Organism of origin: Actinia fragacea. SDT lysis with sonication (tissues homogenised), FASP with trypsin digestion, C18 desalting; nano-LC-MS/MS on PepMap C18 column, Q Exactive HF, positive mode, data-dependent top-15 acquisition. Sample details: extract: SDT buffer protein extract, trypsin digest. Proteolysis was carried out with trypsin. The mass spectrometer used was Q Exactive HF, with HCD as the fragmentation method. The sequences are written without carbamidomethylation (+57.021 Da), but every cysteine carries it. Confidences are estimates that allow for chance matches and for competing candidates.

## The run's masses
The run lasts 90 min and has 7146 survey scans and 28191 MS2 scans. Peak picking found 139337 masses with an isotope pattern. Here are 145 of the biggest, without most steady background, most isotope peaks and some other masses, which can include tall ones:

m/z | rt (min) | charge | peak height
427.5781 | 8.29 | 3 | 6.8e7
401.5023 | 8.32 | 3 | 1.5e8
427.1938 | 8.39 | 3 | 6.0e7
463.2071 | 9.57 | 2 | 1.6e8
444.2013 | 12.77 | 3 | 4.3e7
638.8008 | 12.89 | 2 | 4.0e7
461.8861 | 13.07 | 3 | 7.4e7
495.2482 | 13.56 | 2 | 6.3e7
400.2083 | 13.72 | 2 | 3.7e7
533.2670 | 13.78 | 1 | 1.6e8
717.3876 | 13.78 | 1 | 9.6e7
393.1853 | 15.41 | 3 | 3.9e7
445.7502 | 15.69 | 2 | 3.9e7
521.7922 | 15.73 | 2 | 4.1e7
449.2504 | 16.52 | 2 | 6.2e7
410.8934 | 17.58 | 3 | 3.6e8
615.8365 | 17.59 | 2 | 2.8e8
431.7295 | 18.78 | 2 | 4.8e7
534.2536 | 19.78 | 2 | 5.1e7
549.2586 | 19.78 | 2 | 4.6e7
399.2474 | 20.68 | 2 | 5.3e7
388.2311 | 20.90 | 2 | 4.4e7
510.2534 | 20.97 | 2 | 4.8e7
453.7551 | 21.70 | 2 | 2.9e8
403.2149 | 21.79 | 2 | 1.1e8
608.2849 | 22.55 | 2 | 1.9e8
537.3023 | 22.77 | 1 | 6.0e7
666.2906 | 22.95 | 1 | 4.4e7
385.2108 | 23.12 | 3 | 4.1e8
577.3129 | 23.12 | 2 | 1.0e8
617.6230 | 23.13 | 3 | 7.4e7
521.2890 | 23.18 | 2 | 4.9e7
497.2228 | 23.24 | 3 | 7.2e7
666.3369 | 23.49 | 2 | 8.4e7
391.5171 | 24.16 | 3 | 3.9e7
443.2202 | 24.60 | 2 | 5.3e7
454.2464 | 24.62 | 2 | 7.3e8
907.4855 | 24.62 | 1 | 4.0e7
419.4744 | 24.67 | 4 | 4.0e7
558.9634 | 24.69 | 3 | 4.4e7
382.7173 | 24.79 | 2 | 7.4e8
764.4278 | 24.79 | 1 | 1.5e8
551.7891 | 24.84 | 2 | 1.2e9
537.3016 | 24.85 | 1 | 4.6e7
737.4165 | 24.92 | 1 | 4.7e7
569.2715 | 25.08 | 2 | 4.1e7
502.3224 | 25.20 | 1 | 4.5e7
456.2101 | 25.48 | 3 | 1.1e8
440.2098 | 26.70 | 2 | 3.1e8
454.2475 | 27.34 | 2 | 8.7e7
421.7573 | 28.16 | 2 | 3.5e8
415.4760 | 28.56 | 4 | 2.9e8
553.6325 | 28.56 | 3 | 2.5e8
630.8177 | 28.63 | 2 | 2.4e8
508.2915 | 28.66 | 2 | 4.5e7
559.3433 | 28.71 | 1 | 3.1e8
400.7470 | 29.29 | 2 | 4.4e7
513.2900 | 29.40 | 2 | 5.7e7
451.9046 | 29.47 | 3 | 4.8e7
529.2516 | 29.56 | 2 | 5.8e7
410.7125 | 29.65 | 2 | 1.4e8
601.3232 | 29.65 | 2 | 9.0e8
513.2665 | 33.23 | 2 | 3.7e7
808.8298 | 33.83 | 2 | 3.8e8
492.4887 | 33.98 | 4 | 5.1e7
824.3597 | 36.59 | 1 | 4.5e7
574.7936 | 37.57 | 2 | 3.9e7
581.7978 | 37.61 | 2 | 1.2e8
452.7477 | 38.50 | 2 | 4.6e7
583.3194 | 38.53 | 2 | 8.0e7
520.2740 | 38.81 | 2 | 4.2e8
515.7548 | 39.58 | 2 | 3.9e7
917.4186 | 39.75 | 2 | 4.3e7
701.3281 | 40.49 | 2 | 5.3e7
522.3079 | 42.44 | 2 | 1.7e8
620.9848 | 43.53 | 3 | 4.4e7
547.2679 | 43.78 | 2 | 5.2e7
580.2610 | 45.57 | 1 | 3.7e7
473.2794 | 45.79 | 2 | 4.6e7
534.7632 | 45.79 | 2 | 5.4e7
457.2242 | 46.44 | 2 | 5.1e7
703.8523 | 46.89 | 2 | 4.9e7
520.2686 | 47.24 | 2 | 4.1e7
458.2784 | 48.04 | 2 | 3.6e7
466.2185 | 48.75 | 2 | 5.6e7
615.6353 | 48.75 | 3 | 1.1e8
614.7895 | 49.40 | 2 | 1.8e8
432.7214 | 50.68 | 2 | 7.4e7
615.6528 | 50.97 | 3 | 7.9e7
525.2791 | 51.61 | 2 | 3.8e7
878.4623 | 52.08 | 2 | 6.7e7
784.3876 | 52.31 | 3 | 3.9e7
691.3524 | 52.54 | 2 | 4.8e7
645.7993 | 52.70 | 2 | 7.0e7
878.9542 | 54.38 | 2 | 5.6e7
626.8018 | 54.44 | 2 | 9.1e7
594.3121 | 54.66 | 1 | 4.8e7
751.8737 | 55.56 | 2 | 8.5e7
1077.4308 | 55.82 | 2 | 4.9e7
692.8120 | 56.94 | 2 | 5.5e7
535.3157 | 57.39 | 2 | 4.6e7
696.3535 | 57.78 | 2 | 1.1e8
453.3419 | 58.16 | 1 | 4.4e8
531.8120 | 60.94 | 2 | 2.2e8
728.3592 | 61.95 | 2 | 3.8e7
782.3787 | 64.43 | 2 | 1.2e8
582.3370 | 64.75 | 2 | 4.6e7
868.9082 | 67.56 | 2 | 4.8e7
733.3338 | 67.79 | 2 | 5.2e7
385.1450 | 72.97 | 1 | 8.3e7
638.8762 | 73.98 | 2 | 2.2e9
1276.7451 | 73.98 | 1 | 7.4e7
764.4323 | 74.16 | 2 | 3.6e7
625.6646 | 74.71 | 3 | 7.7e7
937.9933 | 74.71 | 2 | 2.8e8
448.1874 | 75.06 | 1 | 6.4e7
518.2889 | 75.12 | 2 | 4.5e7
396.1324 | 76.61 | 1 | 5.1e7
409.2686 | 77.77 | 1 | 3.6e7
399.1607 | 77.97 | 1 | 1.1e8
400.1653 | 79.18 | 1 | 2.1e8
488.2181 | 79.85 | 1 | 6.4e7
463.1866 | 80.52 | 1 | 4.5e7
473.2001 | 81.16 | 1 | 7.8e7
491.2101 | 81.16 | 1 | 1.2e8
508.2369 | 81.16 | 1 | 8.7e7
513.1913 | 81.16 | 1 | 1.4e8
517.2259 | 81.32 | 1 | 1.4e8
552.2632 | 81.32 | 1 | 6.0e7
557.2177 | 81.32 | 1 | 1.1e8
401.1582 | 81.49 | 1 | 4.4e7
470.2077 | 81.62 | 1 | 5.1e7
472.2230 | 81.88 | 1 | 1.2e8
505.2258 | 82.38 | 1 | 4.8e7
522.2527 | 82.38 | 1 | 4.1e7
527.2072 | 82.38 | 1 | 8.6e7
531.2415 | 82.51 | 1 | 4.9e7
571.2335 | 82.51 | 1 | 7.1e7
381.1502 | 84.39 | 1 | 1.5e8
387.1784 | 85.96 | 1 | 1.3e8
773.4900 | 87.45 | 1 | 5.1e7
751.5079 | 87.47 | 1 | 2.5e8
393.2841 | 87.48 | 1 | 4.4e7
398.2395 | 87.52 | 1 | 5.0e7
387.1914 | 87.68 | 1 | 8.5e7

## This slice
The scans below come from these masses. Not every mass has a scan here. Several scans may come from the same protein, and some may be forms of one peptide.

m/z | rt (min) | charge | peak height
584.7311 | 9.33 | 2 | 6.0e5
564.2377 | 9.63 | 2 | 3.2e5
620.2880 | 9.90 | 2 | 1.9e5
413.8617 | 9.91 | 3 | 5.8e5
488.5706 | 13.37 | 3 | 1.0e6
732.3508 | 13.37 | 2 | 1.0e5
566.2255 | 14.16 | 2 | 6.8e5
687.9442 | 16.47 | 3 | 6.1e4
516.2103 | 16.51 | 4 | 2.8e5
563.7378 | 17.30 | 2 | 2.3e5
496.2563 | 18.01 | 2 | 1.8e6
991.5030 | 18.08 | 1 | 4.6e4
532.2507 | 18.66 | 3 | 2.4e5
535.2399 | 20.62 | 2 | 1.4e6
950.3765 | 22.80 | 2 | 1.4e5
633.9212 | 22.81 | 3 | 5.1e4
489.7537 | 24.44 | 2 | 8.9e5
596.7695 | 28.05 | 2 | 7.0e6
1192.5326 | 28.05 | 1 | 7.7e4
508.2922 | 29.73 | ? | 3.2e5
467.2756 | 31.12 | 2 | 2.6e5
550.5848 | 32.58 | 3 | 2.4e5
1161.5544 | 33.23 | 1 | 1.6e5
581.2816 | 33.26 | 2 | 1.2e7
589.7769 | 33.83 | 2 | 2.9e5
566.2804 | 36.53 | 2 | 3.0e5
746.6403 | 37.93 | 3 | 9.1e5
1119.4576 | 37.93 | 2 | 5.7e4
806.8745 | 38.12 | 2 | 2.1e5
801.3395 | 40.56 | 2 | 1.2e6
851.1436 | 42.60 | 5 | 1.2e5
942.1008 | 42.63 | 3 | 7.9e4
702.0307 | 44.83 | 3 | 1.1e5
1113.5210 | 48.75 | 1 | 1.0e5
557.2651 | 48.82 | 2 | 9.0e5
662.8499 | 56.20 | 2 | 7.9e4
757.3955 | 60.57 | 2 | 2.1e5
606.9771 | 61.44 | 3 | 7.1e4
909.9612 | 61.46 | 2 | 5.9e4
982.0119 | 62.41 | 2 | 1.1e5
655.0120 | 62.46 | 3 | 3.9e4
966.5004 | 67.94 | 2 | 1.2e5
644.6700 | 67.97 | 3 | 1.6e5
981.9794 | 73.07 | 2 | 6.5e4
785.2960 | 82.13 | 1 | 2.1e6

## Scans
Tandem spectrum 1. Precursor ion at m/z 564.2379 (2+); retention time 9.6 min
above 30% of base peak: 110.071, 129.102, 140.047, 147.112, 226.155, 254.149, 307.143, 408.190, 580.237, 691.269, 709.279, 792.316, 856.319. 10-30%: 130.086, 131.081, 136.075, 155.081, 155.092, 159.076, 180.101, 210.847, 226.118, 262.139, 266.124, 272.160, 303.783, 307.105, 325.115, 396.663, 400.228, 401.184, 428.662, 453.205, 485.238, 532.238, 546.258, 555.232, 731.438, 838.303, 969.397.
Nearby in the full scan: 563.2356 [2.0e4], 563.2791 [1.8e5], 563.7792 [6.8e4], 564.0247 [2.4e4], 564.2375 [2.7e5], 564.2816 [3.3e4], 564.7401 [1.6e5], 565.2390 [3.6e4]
Candidates: {"GTIM[+15.9949]EGDTCK": "99%"}
From: Neurogenic locus notch homolog protein 1-like isoform X1 (LOC116305499, A0A6P8IW82, Actinia tenebrosa)
Peaks accounted for: 147.112 is y1 | 307.143 is y2 | 408.190 is y3 | 580.237 is y5 | 709.279 is y6 | 856.319 is y7 | 428.662 is y7^2 | 969.397 is y8 | 159.076 is b2 | 272.160 is b3 | 129.102 is y1-H2O | 130.086 is y1-NH3 | 691.269 is y6-H2O | 792.316 is y7-CH4SO | 838.303 is y7-H2O | 396.663 is y7-CH4SO^2 | 254.149 is b3-H2O | 401.184 is b4-H2O | 131.081 is a2 | 532.238 is prec-CH4SO^2 | 555.232 is prec-H2O^2

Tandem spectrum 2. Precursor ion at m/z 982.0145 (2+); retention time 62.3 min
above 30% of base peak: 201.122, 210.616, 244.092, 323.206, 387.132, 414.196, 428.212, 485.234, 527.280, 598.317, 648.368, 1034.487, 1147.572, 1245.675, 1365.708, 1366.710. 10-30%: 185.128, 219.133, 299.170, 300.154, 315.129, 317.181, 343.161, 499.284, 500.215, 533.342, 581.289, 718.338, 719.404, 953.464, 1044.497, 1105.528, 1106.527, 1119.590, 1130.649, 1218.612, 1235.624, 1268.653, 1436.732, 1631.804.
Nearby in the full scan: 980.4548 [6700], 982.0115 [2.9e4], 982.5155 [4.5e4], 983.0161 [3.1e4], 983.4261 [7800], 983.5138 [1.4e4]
Candidates: {"LADQVAPPKPIDPCEISL": "99%"}
From: Neurogenic locus notch homolog protein 1-like isoform X1 (LOC116305499, A0A6P8IW82, Actinia tenebrosa)
Peaks accounted for: 219.133 is y2 | 718.338 is y6 | 1268.653 is y11 | 1365.708 is y12 | 1436.732 is y13 | 185.128 is b2 | 300.154 is b3 | 428.212 is b4 | 527.280 is b5 | 598.317 is b6 | 1130.649 is b11 | 1245.675 is b12 | 1631.804 is b15 | 201.122 is y2-H2O | 581.289 is b6-NH3 | 499.284 is a5 | 299.170 is int(QVA) | 315.129 is int(ADQ) | 323.206 is int(PPK) | 343.161 is int(DQV) | 387.132 is int(PCE) | 414.196 is int(ADQV) | 500.215 is int(PCEI) | 533.342 is int(PPKPI) | 648.368 is int(PPKPID) | 1366.710 is y12 iso1

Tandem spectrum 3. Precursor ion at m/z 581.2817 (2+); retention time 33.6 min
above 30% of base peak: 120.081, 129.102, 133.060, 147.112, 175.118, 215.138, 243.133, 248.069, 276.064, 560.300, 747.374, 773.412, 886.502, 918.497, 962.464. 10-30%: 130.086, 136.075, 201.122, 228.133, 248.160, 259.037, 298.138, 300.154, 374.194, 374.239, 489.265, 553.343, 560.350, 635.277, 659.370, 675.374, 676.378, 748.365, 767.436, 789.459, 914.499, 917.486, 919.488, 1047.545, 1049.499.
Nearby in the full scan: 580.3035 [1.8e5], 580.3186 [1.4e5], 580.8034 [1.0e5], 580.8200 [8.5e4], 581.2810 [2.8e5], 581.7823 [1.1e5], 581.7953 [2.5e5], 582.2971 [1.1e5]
Candidates: {"DCINVADNIK": "99%"}
From: Neurogenic locus notch homolog protein 1-like isoform X1 (LOC116305499, A0A6P8IW82, Actinia tenebrosa)
Peaks accounted for: 147.112 is y1 | 374.239 is y3 | 489.265 is y4 | 560.300 is y5 | 659.370 is y6 | 773.412 is y7 | 886.502 is y8 | 276.064 is b2 | 129.102 is y1-H2O | 130.086 is y1-NH3 | 248.069 is a2

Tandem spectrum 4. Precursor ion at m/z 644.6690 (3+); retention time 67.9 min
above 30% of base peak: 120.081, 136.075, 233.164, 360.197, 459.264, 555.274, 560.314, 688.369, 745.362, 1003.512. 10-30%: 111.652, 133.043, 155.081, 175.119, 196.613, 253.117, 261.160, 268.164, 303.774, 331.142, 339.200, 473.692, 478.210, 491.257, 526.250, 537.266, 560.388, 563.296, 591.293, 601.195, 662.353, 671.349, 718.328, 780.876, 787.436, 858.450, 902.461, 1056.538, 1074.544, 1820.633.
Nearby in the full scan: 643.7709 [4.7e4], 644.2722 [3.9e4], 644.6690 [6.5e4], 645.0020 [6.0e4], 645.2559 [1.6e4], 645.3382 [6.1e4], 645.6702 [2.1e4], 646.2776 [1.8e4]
Candidates: {"LFCGLPGLATDVQTVANR": "99%"}
From: Proteasome subunit beta (LOC116295665, A0A6P8HVM2, Actinia tenebrosa)
Peaks accounted for: 175.119 is y1 | 360.197 is y3 | 459.264 is y4 | 560.314 is y5 | 688.369 is y6 | 787.436 is y7 | 902.461 is y8 | 1003.512 is y9 | 1074.544 is y10 | 671.349 is y13^2 | 261.160 is b2 | 478.210 is b4 | 591.293 is b5 | 745.362 is b7 | 858.450 is b8 | 1056.538 is y10-H2O | 662.353 is y13-H2O^2 | 233.164 is a2 | 563.296 is a5 | 155.081 is int(PG) | 268.164 is int(GLP) | 331.142 is int(CGL) | 339.200 is int(PGLA) | 555.274 is int(PGLATD) | 120.081 is imm(F) | 133.043 is imm(C(cam))

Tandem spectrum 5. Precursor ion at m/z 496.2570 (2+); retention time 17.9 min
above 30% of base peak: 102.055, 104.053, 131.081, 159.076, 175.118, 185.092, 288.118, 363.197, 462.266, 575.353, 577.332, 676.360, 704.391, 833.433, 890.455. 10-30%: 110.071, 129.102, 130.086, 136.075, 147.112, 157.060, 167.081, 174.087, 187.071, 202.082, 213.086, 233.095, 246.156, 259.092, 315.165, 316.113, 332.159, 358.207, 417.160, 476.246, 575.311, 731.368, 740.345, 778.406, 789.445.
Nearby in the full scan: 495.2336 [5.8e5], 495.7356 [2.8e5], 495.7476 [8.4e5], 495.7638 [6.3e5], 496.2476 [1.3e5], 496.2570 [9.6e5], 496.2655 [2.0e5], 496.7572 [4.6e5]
Candidates: {"TGEEIVSTR": "99%"}
From: Neurogenic locus notch homolog protein 1-like isoform X1 (LOC116305499, A0A6P8IW82, Actinia tenebrosa)
Peaks accounted for: 175.118 is y1 | 363.197 is y3 | 462.266 is y4 | 575.353 is y5 | 704.391 is y6 | 833.433 is y7 | 890.455 is y8 | 159.076 is b2 | 288.118 is b3 | 417.160 is b4 | 131.081 is a2 | 187.071 is int(GE) | 259.092 is int(EE) | 316.113 is int(GEE) | 102.055 is imm(E)

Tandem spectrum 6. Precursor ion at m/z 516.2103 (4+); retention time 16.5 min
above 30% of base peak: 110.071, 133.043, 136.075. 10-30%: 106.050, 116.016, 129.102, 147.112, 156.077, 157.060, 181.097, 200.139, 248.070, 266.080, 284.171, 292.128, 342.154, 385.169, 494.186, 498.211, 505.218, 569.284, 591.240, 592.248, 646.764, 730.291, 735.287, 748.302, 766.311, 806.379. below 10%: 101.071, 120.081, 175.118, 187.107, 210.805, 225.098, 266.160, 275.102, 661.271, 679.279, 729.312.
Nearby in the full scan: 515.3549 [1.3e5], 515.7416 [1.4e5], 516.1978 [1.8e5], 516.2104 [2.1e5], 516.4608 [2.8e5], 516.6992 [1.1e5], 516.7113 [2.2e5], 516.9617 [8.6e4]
Candidates: {"YQSDVCQADHECPGMHK": "99%"}
From: Neurogenic locus notch homolog protein 1-like isoform X1 (LOC116305499, A0A6P8IW82, Actinia tenebrosa)
Peaks accounted for: 147.112 is y1 | 284.171 is y2 | 569.284 is y5 | 729.312 is y6 | 498.211 is y8^2 | 591.240 is y10^2 | 735.287 is y12^2 | 292.128 is b2 | 494.186 is b4 | 129.102 is y1-H2O | 266.160 is y2-H2O | 646.764 is y11-NH3^2 | 275.102 is b2-NH3 | 101.071 is imm(Q) | 110.071 is imm(H) | 133.043 is imm(C(cam)) | 136.075 is imm(Y)

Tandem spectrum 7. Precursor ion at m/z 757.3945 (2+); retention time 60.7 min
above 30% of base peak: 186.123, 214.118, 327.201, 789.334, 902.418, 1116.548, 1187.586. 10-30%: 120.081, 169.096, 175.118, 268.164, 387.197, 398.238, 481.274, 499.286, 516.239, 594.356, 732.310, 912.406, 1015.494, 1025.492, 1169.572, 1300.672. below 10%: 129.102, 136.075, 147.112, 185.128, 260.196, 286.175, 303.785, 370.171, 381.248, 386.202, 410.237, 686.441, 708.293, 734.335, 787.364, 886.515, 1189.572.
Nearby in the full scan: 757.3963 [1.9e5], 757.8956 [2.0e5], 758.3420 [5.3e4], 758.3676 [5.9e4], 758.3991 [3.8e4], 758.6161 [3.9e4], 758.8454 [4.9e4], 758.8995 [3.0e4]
Candidates: {"NVIATILGSEEPDR": "75%", "none of these": "25%"}
Peaks accounted for: 175.118 is y1 | 387.197 is y3 | 516.239 is y4 | 732.310 is y6 | 789.334 is y7 | 902.418 is y8 | 1015.494 is y9 | 1116.548 is y10 | 1187.586 is y11 | 1300.672 is y12 | 214.118 is b2 | 327.201 is b3 | 398.238 is b4 | 499.286 is b5 | 370.171 is y3-NH3 | 1169.572 is y11-H2O | 481.274 is b5-H2O | 594.356 is b6-H2O | 186.123 is a2 | 185.128 is int(IA) | 268.164 is int(IAT-H2O) | 286.175 is int(IAT)

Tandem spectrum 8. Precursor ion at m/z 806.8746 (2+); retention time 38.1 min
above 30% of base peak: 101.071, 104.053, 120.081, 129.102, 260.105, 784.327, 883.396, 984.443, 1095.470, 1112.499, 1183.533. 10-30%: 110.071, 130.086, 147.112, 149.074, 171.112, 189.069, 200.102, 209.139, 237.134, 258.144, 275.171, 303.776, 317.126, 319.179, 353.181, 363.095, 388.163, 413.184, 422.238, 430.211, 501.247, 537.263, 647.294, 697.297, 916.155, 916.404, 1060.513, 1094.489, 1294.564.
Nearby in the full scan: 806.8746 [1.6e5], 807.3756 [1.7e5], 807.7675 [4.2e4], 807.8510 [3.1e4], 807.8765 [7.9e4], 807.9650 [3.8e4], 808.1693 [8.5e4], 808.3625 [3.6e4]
Candidates: {"LGMQAQTVSCDFQK": "99%"}
From: Proteasome subunit beta (LOC116295665, A0A6P8HVM2, Actinia tenebrosa)
Peaks accounted for: 147.112 is y1 | 275.171 is y2 | 422.238 is y3 | 537.263 is y4 | 697.297 is y5 | 784.327 is y6 | 883.396 is y7 | 984.443 is y8 | 1112.499 is y9 | 1183.533 is y10 | 171.112 is b2 | 430.211 is b4 | 501.247 is b5 | 129.102 is y1-H2O | 130.086 is y1-NH3 | 258.144 is y2-NH3 | 1094.489 is y9-H2O | 1095.470 is y9-NH3 | 1294.564 is y11-NH3 | 647.294 is y11-H2O^2 | 413.184 is b4-NH3 | 189.069 is int(GM) | 200.102 is int(QA) | 260.105 is int(MQ) | 317.126 is int(GMQ) | 363.095 is int(SCD) | 388.163 is int(GMQA) | 101.071 is imm(Q) | 104.053 is imm(M) | 120.081 is imm(F)

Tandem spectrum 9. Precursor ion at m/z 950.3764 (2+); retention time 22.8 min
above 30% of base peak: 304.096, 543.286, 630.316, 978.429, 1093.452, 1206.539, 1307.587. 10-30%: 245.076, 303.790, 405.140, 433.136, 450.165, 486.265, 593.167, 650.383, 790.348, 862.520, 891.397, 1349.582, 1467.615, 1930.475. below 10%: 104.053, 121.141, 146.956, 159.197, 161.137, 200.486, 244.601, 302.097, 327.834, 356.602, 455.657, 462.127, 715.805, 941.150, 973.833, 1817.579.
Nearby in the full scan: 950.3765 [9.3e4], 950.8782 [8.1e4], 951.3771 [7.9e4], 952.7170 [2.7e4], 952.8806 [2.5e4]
Candidates: {"MGDECTIDSTCSGPNQK": "99%"}
From: Neurogenic locus notch homolog protein 1-like isoform X1 (LOC116305499, A0A6P8IW82, Actinia tenebrosa)
Peaks accounted for: 486.265 is y4 | 543.286 is y5 | 630.316 is y6 | 790.348 is y7 | 891.397 is y8 | 978.429 is y9 | 1093.452 is y10 | 1206.539 is y11 | 1307.587 is y12 | 1467.615 is y13 | 304.096 is b3 | 433.136 is b4 | 593.167 is b5 | 405.140 is a4 | 245.076 is int(DE) | 302.097 is int(GDE) | 462.127 is int(GDEC) | 104.053 is imm(M)

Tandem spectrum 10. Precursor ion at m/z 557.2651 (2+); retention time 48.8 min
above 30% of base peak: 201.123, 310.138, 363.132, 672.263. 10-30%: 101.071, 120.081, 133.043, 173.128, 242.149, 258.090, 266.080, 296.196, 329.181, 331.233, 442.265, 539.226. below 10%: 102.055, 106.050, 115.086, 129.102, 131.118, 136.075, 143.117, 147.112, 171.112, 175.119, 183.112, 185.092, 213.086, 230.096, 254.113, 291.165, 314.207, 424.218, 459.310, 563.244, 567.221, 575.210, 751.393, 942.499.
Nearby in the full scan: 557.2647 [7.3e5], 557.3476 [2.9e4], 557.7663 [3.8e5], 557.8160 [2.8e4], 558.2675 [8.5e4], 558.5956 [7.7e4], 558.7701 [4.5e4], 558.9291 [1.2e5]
Candidates: {"LSLQPPDPCS": "99%"}
From: Neurogenic locus notch homolog protein 1-like isoform X1 (LOC116305499, A0A6P8IW82, Actinia tenebrosa)
Peaks accounted for: 106.050 is y1 | 266.080 is y2 | 363.132 is y3 | 575.210 is y5 | 672.263 is y6 | 201.123 is b2 | 314.207 is b3 | 442.265 is b4 | 751.393 is b7 | 183.112 is b2-H2O | 296.196 is b3-H2O | 173.128 is a2 | 185.092 is int(PD-CO) | 213.086 is int(PD) | 230.096 is int(PC-CO) | 242.149 is int(LQ) | 258.090 is int(PC) | 310.138 is int(PPD) | 329.181 is int(SLQ) | 567.221 is int(PPDPC) | 101.071 is imm(Q) | 133.043 is imm(C(cam))

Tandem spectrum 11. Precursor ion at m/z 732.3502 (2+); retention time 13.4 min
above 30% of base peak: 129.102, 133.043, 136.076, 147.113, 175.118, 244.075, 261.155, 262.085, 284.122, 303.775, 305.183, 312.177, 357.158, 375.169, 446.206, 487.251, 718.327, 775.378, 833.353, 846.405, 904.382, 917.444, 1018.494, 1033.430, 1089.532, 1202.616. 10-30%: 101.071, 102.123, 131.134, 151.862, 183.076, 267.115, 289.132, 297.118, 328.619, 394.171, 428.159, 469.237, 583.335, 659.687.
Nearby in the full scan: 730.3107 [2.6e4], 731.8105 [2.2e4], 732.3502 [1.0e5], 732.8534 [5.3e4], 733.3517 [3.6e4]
Candidates: {"CTLATAACKPENK": "99%"}
From: Neurogenic locus notch homolog protein 1-like isoform X1 (LOC116305499, A0A6P8IW82, Actinia tenebrosa)
Peaks accounted for: 147.113 is y1 | 261.155 is y2 | 487.251 is y4 | 775.378 is y6 | 846.405 is y7 | 917.444 is y8 | 1018.494 is y9 | 1089.532 is y10 | 1202.616 is y11 | 262.085 is b2 | 375.169 is b3 | 446.206 is b4 | 129.102 is y1-H2O | 469.237 is y4-H2O | 244.075 is b2-H2O | 357.158 is b3-H2O | 133.043 is a1 | 289.132 is int(CK)

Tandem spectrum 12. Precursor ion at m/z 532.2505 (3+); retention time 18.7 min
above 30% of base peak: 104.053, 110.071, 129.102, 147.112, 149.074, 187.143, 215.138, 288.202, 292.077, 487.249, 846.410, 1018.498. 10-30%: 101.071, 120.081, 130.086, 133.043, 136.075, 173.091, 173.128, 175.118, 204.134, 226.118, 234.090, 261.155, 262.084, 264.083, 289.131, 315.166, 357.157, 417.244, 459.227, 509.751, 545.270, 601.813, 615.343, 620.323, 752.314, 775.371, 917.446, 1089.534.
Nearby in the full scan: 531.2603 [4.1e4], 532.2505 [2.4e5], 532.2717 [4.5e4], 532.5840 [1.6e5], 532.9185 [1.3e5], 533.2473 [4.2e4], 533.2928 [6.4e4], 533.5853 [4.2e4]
Against scan 11, this peptide measures about 131.04 Da heavier. Recurring here: scan 11's y1, y2, y4, y6, y7, y8, y9 and y10.
Candidates: {"MCTLATAACKPENK": "99%"}
From: Neurogenic locus notch homolog protein 1-like isoform X1 (LOC116305499, A0A6P8IW82, Actinia tenebrosa)
Peaks accounted for: 147.112 is y1 | 261.155 is y2 | 487.249 is y4 | 615.343 is y5 | 775.371 is y6 | 846.410 is y7 | 917.446 is y8 | 459.227 is y8^2 | 1018.498 is y9 | 509.751 is y9^2 | 1089.534 is y10 | 545.270 is y10^2 | 601.813 is y11^2 | 292.077 is b2 | 129.102 is y1-H2O | 130.086 is y1-NH3 | 264.083 is a2 | 173.091 is int(AT) | 187.143 is int(TL-CO) | 215.138 is int(TL) | 234.090 is int(CT-CO) | 262.084 is int(CT) | 289.131 is int(CK) | 315.166 is int(ATAA) | 104.053 is imm(M) | 133.043 is imm(C(cam))

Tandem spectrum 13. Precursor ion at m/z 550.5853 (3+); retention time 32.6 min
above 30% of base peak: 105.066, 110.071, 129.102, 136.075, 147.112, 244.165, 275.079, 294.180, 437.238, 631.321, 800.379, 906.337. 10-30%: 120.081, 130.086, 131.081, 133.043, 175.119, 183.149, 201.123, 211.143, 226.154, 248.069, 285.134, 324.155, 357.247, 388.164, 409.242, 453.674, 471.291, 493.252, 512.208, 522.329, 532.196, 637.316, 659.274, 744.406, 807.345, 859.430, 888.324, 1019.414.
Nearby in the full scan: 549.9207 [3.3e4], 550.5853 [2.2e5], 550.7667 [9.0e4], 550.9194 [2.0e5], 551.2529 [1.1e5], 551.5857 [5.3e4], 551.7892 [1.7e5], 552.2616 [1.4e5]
Candidates: {"SCFHSATDICNLPK": "99%"}
From: Neurogenic locus notch homolog protein 1-like isoform X1 (LOC116305499, A0A6P8IW82, Actinia tenebrosa)
Peaks accounted for: 147.112 is y1 | 244.165 is y2 | 357.247 is y3 | 471.291 is y4 | 631.321 is y5 | 744.406 is y6 | 859.430 is y7 | 248.069 is b2 | 532.196 is b4 | 906.337 is b8 | 453.674 is b8^2 | 1019.414 is b9 | 129.102 is y1-H2O | 130.086 is y1-NH3 | 226.154 is y2-H2O | 888.324 is b8-H2O | 183.149 is int(LP-CO) | 211.143 is int(LP) | 275.079 is int(CN) | 285.134 is int(FH) | 388.164 is int(ICN) | 110.071 is imm(H) | 120.081 is imm(F) | 133.043 is imm(C(cam))

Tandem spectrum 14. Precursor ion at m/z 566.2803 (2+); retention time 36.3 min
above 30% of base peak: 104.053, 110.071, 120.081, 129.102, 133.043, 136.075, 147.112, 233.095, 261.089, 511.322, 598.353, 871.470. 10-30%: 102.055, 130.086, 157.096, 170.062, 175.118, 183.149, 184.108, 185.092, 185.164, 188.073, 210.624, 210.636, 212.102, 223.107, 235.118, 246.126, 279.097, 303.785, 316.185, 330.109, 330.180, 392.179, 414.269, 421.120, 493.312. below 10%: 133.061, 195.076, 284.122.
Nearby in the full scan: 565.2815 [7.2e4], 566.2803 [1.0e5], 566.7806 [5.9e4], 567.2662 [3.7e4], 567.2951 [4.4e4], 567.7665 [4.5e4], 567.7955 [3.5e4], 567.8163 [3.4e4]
Candidates: {"MECLSPPGIK": "99%"}
From: Neurogenic locus notch homolog protein 1-like isoform X1 (LOC116305499, A0A6P8IW82, Actinia tenebrosa)
Peaks accounted for: 147.112 is y1 | 414.269 is y4 | 511.322 is y5 | 598.353 is y6 | 871.470 is y8 | 261.089 is b2 | 421.120 is b3 | 129.102 is y1-H2O | 130.086 is y1-NH3 | 233.095 is a2 | 102.055 is imm(E) | 104.053 is imm(M) | 133.043 is imm(C(cam))

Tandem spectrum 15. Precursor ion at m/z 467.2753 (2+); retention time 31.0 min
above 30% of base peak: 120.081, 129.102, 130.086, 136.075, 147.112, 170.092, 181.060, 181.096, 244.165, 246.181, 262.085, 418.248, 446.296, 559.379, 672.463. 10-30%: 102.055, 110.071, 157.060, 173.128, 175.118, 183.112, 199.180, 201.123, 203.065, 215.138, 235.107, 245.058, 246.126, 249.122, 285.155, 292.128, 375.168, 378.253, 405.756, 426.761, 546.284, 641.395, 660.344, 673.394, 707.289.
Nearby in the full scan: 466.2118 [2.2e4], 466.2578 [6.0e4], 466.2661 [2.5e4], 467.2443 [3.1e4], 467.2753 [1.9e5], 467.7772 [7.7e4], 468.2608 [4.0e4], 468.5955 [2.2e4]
Candidates: {"NM[+15.9949]ILTVVK": "99%"}
From: Neurogenic locus notch homolog protein 1-like isoform X1 (LOC116305499, A0A6P8IW82, Actinia tenebrosa)
Peaks accounted for: 147.112 is y1 | 246.181 is y2 | 446.296 is y4 | 559.379 is y5 | 672.463 is y6 | 262.085 is b2 | 375.168 is b3 | 129.102 is y1-H2O | 130.086 is y1-NH3 | 215.138 is y4-NH3^2 | 245.058 is b2-NH3

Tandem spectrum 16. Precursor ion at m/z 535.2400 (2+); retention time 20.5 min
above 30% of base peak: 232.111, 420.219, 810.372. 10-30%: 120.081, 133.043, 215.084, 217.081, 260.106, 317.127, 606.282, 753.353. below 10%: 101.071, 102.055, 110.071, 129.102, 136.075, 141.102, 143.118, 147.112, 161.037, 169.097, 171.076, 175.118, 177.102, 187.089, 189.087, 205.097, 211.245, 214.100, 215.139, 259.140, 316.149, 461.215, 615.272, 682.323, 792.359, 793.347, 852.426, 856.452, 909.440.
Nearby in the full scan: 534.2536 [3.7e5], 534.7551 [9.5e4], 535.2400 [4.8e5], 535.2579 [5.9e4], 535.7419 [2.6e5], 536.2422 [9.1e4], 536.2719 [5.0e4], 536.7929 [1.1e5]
Candidates: {"CVGFADGSTR": "99%"}
From: Neurogenic locus notch homolog protein 1-like isoform X1 (LOC116305499, A0A6P8IW82, Actinia tenebrosa)
Peaks accounted for: 175.118 is y1 | 420.219 is y4 | 606.282 is y6 | 753.353 is y7 | 810.372 is y8 | 909.440 is y9 | 260.106 is b2 | 317.127 is b3 | 259.140 is y2-NH3 | 792.359 is y8-H2O | 793.347 is y8-NH3 | 133.043 is a1 | 232.111 is a2 | 171.076 is int(ST-H2O) | 177.102 is int(GF-CO) | 189.087 is int(ST) | 205.097 is int(GF) | 120.081 is imm(F)

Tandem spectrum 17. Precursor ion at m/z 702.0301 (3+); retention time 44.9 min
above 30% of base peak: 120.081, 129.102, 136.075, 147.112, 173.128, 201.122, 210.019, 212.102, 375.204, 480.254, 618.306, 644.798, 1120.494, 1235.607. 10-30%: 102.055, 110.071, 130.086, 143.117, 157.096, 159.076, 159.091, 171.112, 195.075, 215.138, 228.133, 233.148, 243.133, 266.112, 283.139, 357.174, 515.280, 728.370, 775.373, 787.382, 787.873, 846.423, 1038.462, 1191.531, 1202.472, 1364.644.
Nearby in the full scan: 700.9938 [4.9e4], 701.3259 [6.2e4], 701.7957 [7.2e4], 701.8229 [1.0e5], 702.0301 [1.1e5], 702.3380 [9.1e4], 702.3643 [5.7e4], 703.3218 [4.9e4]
Candidates: {"VAIEVQVEPSLYCKPNEK as its M+1 isotope": "85%", "none of these": "15%"}
From: Glutamic acid-rich protein-like (LOC116297651, A0A6P8HZH1, Actinia tenebrosa)
Peaks accounted for: 147.112 is y1 | 775.373 is y6 | 1235.607 is y10 | 618.306 is y10^2 | 1364.644 is y11 | 171.112 is b2 | 129.102 is y1-H2O | 130.086 is y1-NH3 | 787.382 is y13-H2O^2 | 787.873 is y13-NH3^2 | 143.117 is a2 | 357.174 is int(EVQ) | 102.055 is imm(E) | 136.075 is imm(Y)

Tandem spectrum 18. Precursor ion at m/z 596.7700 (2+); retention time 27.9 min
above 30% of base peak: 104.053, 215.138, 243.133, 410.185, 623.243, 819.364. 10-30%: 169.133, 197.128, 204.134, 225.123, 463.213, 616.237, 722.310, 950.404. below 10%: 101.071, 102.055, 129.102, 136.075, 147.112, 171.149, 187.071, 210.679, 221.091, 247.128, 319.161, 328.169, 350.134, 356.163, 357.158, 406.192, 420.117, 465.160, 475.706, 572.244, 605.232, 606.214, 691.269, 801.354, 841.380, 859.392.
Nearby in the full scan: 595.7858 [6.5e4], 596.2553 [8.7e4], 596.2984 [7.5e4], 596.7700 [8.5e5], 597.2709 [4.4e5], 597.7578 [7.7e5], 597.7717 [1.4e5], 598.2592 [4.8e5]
Candidates: {"ELMPVCGSDGK": "99%"}
From: Neurogenic locus notch homolog protein 1-like isoform X1 (LOC116305499, A0A6P8IW82, Actinia tenebrosa)
Peaks accounted for: 147.112 is y1 | 204.134 is y2 | 319.161 is y3 | 406.192 is y4 | 463.213 is y5 | 623.243 is y6 | 722.310 is y7 | 819.364 is y8 | 410.185 is y8^2 | 950.404 is y9 | 475.706 is y9^2 | 243.133 is b2 | 129.102 is y1-H2O | 605.232 is y6-H2O | 606.214 is y6-NH3 | 801.354 is y8-H2O | 225.123 is b2-H2O | 356.163 is b3-H2O | 102.055 is a1 | 215.138 is a2 | 169.133 is int(PV-CO) | 197.128 is int(PV) | 328.169 is int(MPV) | 357.158 is int(PVC) | 420.117 is int(CGSD) | 616.237 is int(PVCGSD) | 104.053 is imm(M)

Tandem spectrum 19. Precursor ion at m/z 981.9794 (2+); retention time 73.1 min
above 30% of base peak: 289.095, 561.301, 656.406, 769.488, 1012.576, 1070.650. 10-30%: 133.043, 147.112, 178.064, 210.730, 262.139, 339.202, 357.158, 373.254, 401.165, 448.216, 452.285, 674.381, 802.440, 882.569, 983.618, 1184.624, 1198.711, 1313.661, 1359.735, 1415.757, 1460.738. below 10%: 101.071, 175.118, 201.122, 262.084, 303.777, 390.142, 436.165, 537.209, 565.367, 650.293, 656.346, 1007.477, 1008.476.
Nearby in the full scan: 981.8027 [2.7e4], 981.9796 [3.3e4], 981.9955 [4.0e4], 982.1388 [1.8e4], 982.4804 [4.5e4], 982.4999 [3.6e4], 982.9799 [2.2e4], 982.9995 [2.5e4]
Candidates: {"ITCQFEGDPIQIIWDK": "99%"}
From: Neurogenic locus notch homolog protein 1-like isoform X1 (LOC116305499, A0A6P8IW82, Actinia tenebrosa)
Peaks accounted for: 147.112 is y1 | 262.139 is y2 | 448.216 is y3 | 561.301 is y4 | 674.381 is y5 | 802.440 is y6 | 1012.576 is y8 | 1184.624 is y10 | 1313.661 is y11 | 1460.738 is y12 | 650.293 is b5 | 357.158 is b3-H2O | 339.202 is int(PIQ) | 390.142 is int(TCQ) | 436.165 is int(CQF) | 452.285 is int(PIQI) | 537.209 is int(TCQF) | 565.367 is int(PIQII) | 101.071 is imm(Q) | 133.043 is imm(C(cam))

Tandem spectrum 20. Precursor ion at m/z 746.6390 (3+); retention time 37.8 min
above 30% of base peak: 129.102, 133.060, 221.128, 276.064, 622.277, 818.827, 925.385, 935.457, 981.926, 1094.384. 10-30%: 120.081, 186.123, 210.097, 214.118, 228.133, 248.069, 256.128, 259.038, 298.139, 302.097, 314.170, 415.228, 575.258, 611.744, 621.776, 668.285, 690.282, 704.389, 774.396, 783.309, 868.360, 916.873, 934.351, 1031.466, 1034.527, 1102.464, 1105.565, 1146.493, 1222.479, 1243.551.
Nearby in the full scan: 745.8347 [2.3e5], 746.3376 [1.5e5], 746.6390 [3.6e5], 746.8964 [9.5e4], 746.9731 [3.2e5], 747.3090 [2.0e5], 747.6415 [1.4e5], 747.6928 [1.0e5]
Candidates: {"DCINVADN[+0.9840]IKCDEDCGPNK": "95%"}
From: Neurogenic locus notch homolog protein 1-like isoform X1 (LOC116305499, A0A6P8IW82, Actinia tenebrosa)
Peaks accounted for: 415.228 is y4 | 575.258 is y5 | 690.282 is y6 | 934.351 is y8 | 1094.384 is y9 | 1222.479 is y10 | 611.744 is y10^2 | 668.285 is y11^2 | 783.309 is y13^2 | 818.827 is y14^2 | 868.360 is y15^2 | 925.385 is y16^2 | 981.926 is y17^2 | 276.064 is b2 | 129.102 is y1-H2O | 916.873 is y16-NH3^2 | 248.069 is a2 | 186.123 is int(NV-CO) | 214.118 is int(NV) | 228.133 is int(IN) | 302.097 is int(ADN[+0.9840])

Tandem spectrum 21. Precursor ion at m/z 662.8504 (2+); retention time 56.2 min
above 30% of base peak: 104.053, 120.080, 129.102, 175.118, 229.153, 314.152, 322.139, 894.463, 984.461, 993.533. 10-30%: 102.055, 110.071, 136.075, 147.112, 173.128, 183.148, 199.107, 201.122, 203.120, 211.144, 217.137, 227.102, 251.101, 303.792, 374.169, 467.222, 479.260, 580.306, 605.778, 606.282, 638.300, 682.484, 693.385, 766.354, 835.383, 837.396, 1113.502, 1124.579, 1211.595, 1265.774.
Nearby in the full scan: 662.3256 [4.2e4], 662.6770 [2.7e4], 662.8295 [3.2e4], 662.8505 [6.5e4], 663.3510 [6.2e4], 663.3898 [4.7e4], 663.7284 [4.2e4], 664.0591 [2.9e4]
Candidates: {"LSMVSNLLYER": "99%"}
From: Proteasome subunit beta (LOC116295665, A0A6P8HVM2, Actinia tenebrosa)
Peaks accounted for: 175.118 is y1 | 467.222 is y3 | 580.306 is y4 | 693.385 is y5 | 894.463 is y7 | 993.533 is y8 | 1124.579 is y9 | 1211.595 is y10 | 201.122 is b2 | 314.152 is b3-H2O | 173.128 is a2 | 102.055 is imm(E) | 104.053 is imm(M) | 136.075 is imm(Y)

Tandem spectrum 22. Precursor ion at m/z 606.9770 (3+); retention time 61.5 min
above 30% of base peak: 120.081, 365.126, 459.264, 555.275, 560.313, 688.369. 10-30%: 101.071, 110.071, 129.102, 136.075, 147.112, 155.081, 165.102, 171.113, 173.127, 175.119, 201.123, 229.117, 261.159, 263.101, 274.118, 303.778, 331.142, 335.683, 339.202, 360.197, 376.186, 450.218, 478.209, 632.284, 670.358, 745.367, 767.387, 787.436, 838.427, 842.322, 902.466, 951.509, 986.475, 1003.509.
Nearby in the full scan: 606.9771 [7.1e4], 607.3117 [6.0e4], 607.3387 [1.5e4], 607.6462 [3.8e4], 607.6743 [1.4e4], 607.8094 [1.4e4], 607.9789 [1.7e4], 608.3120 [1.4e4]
Against scan 4, this peptide measures about 113.08 Da lighter. The peaks in common include scan 4's y1, y3, y4, y5, y6, y7, y8 and y9. Shifted by that mass: scan 4's b4 to 365.126 (b3 here), b5 to 478.209 (b4 here), b7 to 632.284 (b6 here), b8 to 745.367 (b7 here).
Candidates: {"FCGLPGLATDVQTVANR": "99%"}
From: Proteasome subunit beta (LOC116295665, A0A6P8HVM2, Actinia tenebrosa)
Peaks accounted for: 175.119 is y1 | 360.197 is y3 | 459.264 is y4 | 560.313 is y5 | 688.369 is y6 | 787.436 is y7 | 902.466 is y8 | 1003.509 is y9 | 365.126 is b3 | 478.209 is b4 | 632.284 is b6 | 745.367 is b7 | 670.358 is y6-H2O | 335.683 is y6-H2O^2 | 450.218 is a4 | 155.081 is int(PG) | 171.113 is int(GL) | 173.127 is int(TV-CO) | 201.123 is int(TV) | 331.142 is int(CGL) | 339.202 is int(PGLA) | 555.275 is int(PGLATD) | 101.071 is imm(Q) | 120.081 is imm(F)

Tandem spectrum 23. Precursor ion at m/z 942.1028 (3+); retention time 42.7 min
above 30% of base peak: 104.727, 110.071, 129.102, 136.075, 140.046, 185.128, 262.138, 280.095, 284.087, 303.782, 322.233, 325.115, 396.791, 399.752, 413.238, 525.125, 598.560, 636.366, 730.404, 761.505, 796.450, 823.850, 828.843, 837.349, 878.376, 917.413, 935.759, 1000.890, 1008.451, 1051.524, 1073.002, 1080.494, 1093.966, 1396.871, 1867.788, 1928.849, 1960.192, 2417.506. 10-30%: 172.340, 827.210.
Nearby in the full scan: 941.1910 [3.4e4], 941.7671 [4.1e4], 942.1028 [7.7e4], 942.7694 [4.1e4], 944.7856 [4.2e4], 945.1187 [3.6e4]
Candidates: {"EGGEYKEEENLGNSHVIEGDIYVDK as its M+1 isotope": "60%", "none of these": "40%"}
From: Metalloendopeptidase (LOC116290533, A0A6P8HLG2, Actinia tenebrosa), if the peptide is right
Peaks accounted for: 262.138 is y2 | 1051.524 is y9 | 1080.494 is y19^2 | 837.349 is b15^2 | 1093.966 is b20^2 | 129.102 is y1-H2O | 828.843 is b15-NH3^2 | 878.376 is b16-NH3^2 | 935.759 is prec-H2O^3 | 110.071 is imm(H) | 136.075 is imm(Y)

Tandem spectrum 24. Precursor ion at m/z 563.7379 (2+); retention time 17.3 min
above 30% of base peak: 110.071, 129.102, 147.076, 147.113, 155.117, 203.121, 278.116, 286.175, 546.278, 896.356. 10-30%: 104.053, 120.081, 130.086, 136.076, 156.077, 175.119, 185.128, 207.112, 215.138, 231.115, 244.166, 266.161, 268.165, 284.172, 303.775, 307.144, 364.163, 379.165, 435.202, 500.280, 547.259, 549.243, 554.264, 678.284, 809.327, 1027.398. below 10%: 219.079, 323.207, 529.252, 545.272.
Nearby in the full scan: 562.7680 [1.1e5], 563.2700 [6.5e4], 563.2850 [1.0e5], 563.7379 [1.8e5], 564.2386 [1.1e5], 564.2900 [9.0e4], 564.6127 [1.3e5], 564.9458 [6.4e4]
Candidates: {"VMSMENAGCK": "99%"}
From: Neurogenic locus notch homolog protein 1-like isoform X1 (LOC116305499, A0A6P8IW82, Actinia tenebrosa)
Peaks accounted for: 147.113 is y1 | 307.144 is y2 | 364.163 is y3 | 435.202 is y4 | 549.243 is y5 | 678.284 is y6 | 809.327 is y7 | 896.356 is y8 | 1027.398 is y9 | 231.115 is b2 | 129.102 is y1-H2O | 130.086 is y1-NH3 | 203.121 is a2 | 104.053 is imm(M)

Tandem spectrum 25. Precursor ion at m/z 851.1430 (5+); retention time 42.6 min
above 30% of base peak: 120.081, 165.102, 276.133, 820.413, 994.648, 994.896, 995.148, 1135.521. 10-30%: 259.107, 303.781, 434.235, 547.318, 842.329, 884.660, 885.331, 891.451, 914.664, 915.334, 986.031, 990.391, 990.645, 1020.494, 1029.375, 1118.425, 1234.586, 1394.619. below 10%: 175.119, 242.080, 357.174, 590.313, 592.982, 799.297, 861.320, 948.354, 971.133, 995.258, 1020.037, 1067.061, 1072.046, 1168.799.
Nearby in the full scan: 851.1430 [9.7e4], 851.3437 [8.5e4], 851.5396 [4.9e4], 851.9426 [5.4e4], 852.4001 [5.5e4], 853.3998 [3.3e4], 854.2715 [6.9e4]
Candidates: {"FQPSCEDSGKYESMQCHGSTGHCWCVDEAGSELTGTR as its M+1 isotope": "75%", "FQPSCEDSGKYESMQ[+0.9840]CHGSTGHCWCVDEAGSELTGTR": "15%"}
Deamidation and a 13C precursor both add about 1 Da.
From: Neurogenic locus notch homolog protein 1-like isoform X1 (LOC116305499, A0A6P8IW82, Actinia tenebrosa)
Fragments explained for the first candidate: 175.119 is y1 | 434.235 is y4 | 547.318 is y5 | 820.413 is y8 | 891.451 is y9 | 1020.494 is y10 | 1135.521 is y11 | 1234.586 is y12 | 1394.619 is y13 | 276.133 is b2 | 259.107 is b2-NH3 | 120.081 is imm(F)

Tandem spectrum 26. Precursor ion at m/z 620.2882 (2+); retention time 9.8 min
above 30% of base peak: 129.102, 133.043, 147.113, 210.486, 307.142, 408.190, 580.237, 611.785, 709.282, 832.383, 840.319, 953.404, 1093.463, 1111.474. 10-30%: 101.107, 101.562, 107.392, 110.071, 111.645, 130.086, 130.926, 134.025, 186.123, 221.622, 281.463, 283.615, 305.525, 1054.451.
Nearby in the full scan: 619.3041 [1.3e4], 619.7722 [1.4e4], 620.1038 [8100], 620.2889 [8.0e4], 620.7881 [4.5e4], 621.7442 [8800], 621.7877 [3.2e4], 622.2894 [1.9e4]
Compared with scan 1, the neutral mass is about 112.10 Da heavier. Recurring here: scan 1's y1, y2, y3, y5 and y6.
Candidates: {"KGTIMEGDTCK": "99%"}
From: Neurogenic locus notch homolog protein 1-like isoform X1 (LOC116305499, A0A6P8IW82, Actinia tenebrosa)
Peaks accounted for: 147.113 is y1 | 307.142 is y2 | 408.190 is y3 | 580.237 is y5 | 709.282 is y6 | 840.319 is y7 | 953.404 is y8 | 1054.451 is y9 | 1111.474 is y10 | 186.123 is b2 | 832.383 is b8 | 1093.463 is b10 | 129.102 is y1-H2O | 130.086 is y1-NH3 | 101.107 is a1 | 133.043 is imm(C(cam))

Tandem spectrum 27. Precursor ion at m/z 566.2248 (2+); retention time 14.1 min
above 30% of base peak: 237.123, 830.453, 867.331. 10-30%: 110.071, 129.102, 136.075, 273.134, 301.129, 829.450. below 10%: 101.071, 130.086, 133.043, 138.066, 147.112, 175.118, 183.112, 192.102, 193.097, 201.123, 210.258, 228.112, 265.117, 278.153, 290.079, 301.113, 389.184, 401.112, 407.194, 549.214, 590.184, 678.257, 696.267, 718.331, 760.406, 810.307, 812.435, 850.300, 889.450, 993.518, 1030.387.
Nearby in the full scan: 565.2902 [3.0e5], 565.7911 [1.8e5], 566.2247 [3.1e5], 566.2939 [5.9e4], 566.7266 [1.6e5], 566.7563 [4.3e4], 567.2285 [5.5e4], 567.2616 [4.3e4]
Candidates: {"TYGNECEMK": "99%"}
From: Neurogenic locus notch homolog protein 1-like isoform X1 (LOC116305499, A0A6P8IW82, Actinia tenebrosa)
Peaks accounted for: 147.112 is y1 | 278.153 is y2 | 407.194 is y3 | 696.267 is y5 | 810.307 is y6 | 867.331 is y7 | 1030.387 is y8 | 265.117 is b2 | 129.102 is y1-H2O | 130.086 is y1-NH3 | 389.184 is y3-H2O | 549.214 is y4-H2O | 678.257 is y5-H2O | 850.300 is y7-NH3 | 237.123 is a2 | 290.079 is int(EC) | 301.113 is int(GNE) | 133.043 is imm(C(cam)) | 136.075 is imm(Y)

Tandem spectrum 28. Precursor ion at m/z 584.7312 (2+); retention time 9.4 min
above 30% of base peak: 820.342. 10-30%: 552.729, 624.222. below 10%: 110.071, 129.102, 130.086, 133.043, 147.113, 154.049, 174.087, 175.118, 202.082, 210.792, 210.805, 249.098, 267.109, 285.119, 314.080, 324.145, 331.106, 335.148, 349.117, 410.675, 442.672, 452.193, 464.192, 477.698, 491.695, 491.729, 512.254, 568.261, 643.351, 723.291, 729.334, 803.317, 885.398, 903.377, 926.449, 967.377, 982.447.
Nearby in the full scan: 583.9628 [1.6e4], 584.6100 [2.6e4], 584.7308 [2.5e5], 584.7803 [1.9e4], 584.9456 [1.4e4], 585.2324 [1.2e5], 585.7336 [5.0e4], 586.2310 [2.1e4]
Candidates: {"NSM[+15.9949]PVCECR": "99%"}
From: Neurogenic locus notch homolog protein 1-like isoform X1 (LOC116305499, A0A6P8IW82, Actinia tenebrosa)
Peaks accounted for: 175.118 is y1 | 335.148 is y2 | 464.192 is y3 | 624.222 is y4 | 723.291 is y5 | 820.342 is y6 | 410.675 is y6^2 | 967.377 is y7 | 202.082 is b2 | 349.117 is b3 | 803.317 is y6-NH3 | 903.377 is y7-CH4SO | 285.119 is b3-CH4SO | 331.106 is b3-H2O | 174.087 is a2 | 552.729 is prec-CH4SO^2 | 133.043 is imm(C(cam))

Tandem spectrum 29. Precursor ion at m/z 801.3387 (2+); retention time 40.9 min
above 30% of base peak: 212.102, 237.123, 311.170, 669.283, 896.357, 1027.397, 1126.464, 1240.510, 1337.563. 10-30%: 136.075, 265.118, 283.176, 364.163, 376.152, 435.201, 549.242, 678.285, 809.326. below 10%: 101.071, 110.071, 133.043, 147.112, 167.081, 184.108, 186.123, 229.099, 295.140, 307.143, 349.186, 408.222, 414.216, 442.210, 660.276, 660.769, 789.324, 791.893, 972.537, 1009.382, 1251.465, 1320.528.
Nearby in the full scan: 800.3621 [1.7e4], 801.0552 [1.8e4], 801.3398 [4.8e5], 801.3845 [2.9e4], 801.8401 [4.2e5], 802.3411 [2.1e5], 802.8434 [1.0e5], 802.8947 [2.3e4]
Compared with scan 24, the neutral mass is about 475.20 Da heavier. The peaks in common include scan 24's y2, y3, y4, y5, y6, y7, y8 and y9.
Candidates: {"TYPNVMSMENAGCK": "99%"}
From: Neurogenic locus notch homolog protein 1-like isoform X1 (LOC116305499, A0A6P8IW82, Actinia tenebrosa)
Peaks accounted for: 147.112 is y1 | 307.143 is y2 | 364.163 is y3 | 435.201 is y4 | 549.242 is y5 | 678.285 is y6 | 809.326 is y7 | 896.357 is y8 | 1027.397 is y9 | 1126.464 is y10 | 1240.510 is y11 | 1337.563 is y12 | 669.283 is y12^2 | 265.118 is b2 | 660.276 is y6-H2O | 1009.382 is y9-H2O | 1320.528 is y12-NH3 | 660.769 is y12-NH3^2 | 237.123 is a2 | 184.108 is int(PN-CO) | 212.102 is int(PN) | 311.170 is int(PNV) | 442.210 is int(PNVM) | 133.043 is imm(C(cam)) | 136.075 is imm(Y)

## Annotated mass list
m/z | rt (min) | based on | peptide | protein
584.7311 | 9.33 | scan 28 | NSM[+15.9949]PVCECR | Neurogenic locus notch homolog protein 1-like isoform X1 (A0A6P8IW82)
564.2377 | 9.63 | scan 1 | GTIM[+15.9949]EGDTCK | Neurogenic locus notch homolog protein 1-like isoform X1 (A0A6P8IW82)
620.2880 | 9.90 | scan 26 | KGTIMEGDTCK | Neurogenic locus notch homolog protein 1-like isoform X1 (A0A6P8IW82)
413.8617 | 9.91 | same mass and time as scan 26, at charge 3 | KGTIMEGDTCK | Neurogenic locus notch homolog protein 1-like isoform X1 (A0A6P8IW82)
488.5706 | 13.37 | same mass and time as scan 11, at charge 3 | CTLATAACKPENK | Neurogenic locus notch homolog protein 1-like isoform X1 (A0A6P8IW82)
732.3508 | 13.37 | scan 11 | CTLATAACKPENK | Neurogenic locus notch homolog protein 1-like isoform X1 (A0A6P8IW82)
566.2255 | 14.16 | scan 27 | TYGNECEMK | Neurogenic locus notch homolog protein 1-like isoform X1 (A0A6P8IW82)
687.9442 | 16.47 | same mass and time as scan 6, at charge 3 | YQSDVCQADHECPGMHK | Neurogenic locus notch homolog protein 1-like isoform X1 (A0A6P8IW82)
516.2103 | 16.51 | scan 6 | YQSDVCQADHECPGMHK | Neurogenic locus notch homolog protein 1-like isoform X1 (A0A6P8IW82)
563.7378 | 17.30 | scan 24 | VMSMENAGCK | Neurogenic locus notch homolog protein 1-like isoform X1 (A0A6P8IW82)
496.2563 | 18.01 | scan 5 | TGEEIVSTR | Neurogenic locus notch homolog protein 1-like isoform X1 (A0A6P8IW82)
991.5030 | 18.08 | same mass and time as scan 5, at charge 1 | TGEEIVSTR | Neurogenic locus notch homolog protein 1-like isoform X1 (A0A6P8IW82)
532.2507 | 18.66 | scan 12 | MCTLATAACKPENK | Neurogenic locus notch homolog protein 1-like isoform X1 (A0A6P8IW82)
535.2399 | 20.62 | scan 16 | CVGFADGSTR | Neurogenic locus notch homolog protein 1-like isoform X1 (A0A6P8IW82)
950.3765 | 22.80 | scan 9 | MGDECTIDSTCSGPNQK | Neurogenic locus notch homolog protein 1-like isoform X1 (A0A6P8IW82)
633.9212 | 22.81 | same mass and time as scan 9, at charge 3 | MGDECTIDSTCSGPNQK | Neurogenic locus notch homolog protein 1-like isoform X1 (A0A6P8IW82)
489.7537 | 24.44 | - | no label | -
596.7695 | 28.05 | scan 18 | ELMPVCGSDGK | Neurogenic locus notch homolog protein 1-like isoform X1 (A0A6P8IW82)
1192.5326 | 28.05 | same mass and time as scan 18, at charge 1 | ELMPVCGSDGK | Neurogenic locus notch homolog protein 1-like isoform X1 (A0A6P8IW82)
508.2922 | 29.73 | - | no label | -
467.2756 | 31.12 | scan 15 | NM[+15.9949]ILTVVK | Neurogenic locus notch homolog protein 1-like isoform X1 (A0A6P8IW82)
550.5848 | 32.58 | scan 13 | SCFHSATDICNLPK | Neurogenic locus notch homolog protein 1-like isoform X1 (A0A6P8IW82)
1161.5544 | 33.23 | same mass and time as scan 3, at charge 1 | DCINVADNIK | Neurogenic locus notch homolog protein 1-like isoform X1 (A0A6P8IW82)
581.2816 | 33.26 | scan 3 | DCINVADNIK | Neurogenic locus notch homolog protein 1-like isoform X1 (A0A6P8IW82)
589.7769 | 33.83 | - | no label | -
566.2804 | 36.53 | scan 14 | MECLSPPGIK | Neurogenic locus notch homolog protein 1-like isoform X1 (A0A6P8IW82)
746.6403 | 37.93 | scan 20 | DCINVADN[+0.9840]IKCDEDCGPNK | Neurogenic locus notch homolog protein 1-like isoform X1 (A0A6P8IW82)
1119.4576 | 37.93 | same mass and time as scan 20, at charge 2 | DCINVADN[+0.9840]IKCDEDCGPNK | Neurogenic locus notch homolog protein 1-like isoform X1 (A0A6P8IW82)
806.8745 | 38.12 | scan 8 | LGMQAQTVSCDFQK | Proteasome subunit beta (A0A6P8HVM2)
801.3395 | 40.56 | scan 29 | TYPNVMSMENAGCK | Neurogenic locus notch homolog protein 1-like isoform X1 (A0A6P8IW82)
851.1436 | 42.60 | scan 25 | FQPSCEDSGKYESMQCHGSTGHCWCVDEAGSELTGTR as its M+1 isotope (uncertain) | Neurogenic locus notch homolog protein 1-like isoform X1 (A0A6P8IW82)
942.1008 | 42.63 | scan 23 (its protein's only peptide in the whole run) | EGGEYKEEENLGNSHVIEGDIYVDK as its M+1 isotope (uncertain) | Metalloendopeptidase (A0A6P8HLG2), if the peptide is right (rests on one peptide)
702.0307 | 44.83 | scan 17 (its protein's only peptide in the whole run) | VAIEVQVEPSLYCKPNEK as its M+1 isotope | Glutamic acid-rich protein-like (A0A6P8HZH1) (rests on one peptide)
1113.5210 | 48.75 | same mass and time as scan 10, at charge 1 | LSLQPPDPCS | Neurogenic locus notch homolog protein 1-like isoform X1 (A0A6P8IW82)
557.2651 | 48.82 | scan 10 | LSLQPPDPCS | Neurogenic locus notch homolog protein 1-like isoform X1 (A0A6P8IW82)
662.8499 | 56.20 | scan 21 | LSMVSNLLYER | Proteasome subunit beta (A0A6P8HVM2)
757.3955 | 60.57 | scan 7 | NVIATILGSEEPDR (uncertain) | -
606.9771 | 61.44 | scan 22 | FCGLPGLATDVQTVANR | Proteasome subunit beta (A0A6P8HVM2)
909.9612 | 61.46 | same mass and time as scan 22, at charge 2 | FCGLPGLATDVQTVANR | Proteasome subunit beta (A0A6P8HVM2)
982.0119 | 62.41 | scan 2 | LADQVAPPKPIDPCEISL | Neurogenic locus notch homolog protein 1-like isoform X1 (A0A6P8IW82)
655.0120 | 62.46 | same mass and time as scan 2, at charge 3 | LADQVAPPKPIDPCEISL | Neurogenic locus notch homolog protein 1-like isoform X1 (A0A6P8IW82)
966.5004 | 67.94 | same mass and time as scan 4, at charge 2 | LFCGLPGLATDVQTVANR | Proteasome subunit beta (A0A6P8HVM2)
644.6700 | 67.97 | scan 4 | LFCGLPGLATDVQTVANR | Proteasome subunit beta (A0A6P8HVM2)
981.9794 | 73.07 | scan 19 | ITCQFEGDPIQIIWDK | Neurogenic locus notch homolog protein 1-like isoform X1 (A0A6P8IW82)
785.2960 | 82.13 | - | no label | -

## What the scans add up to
- Scans 1, 2, 3, 5, 6, 9, 10, 11, 12, 13, 14, 15, 16, 18, 19, 20, 24, 25, 26, 27, 28 and 29: 22 peptides of Neurogenic locus notch homolog protein 1-like isoform X1 (LOC116305499, A0A6P8IW82, Actinia tenebrosa). These scans cover residues 234-249, 365-378, 570-586, 702-711, 1031-1047, 1120-1128, 1164-1200, 1255-1263, 1306-1314, 1422-1429, 1499-1508, 1513-1541, 1567-1577, 1687-1696, 1736-1749, 1809-1827 and 2113-2126 of its 2347 residues.
- Scans 4, 8, 21 and 22: 4 peptides of Proteasome subunit beta (LOC116295665, A0A6P8HVM2, Actinia tenebrosa). These scans cover residues 28-41, 49-66 and 88-98 of its 205 residues.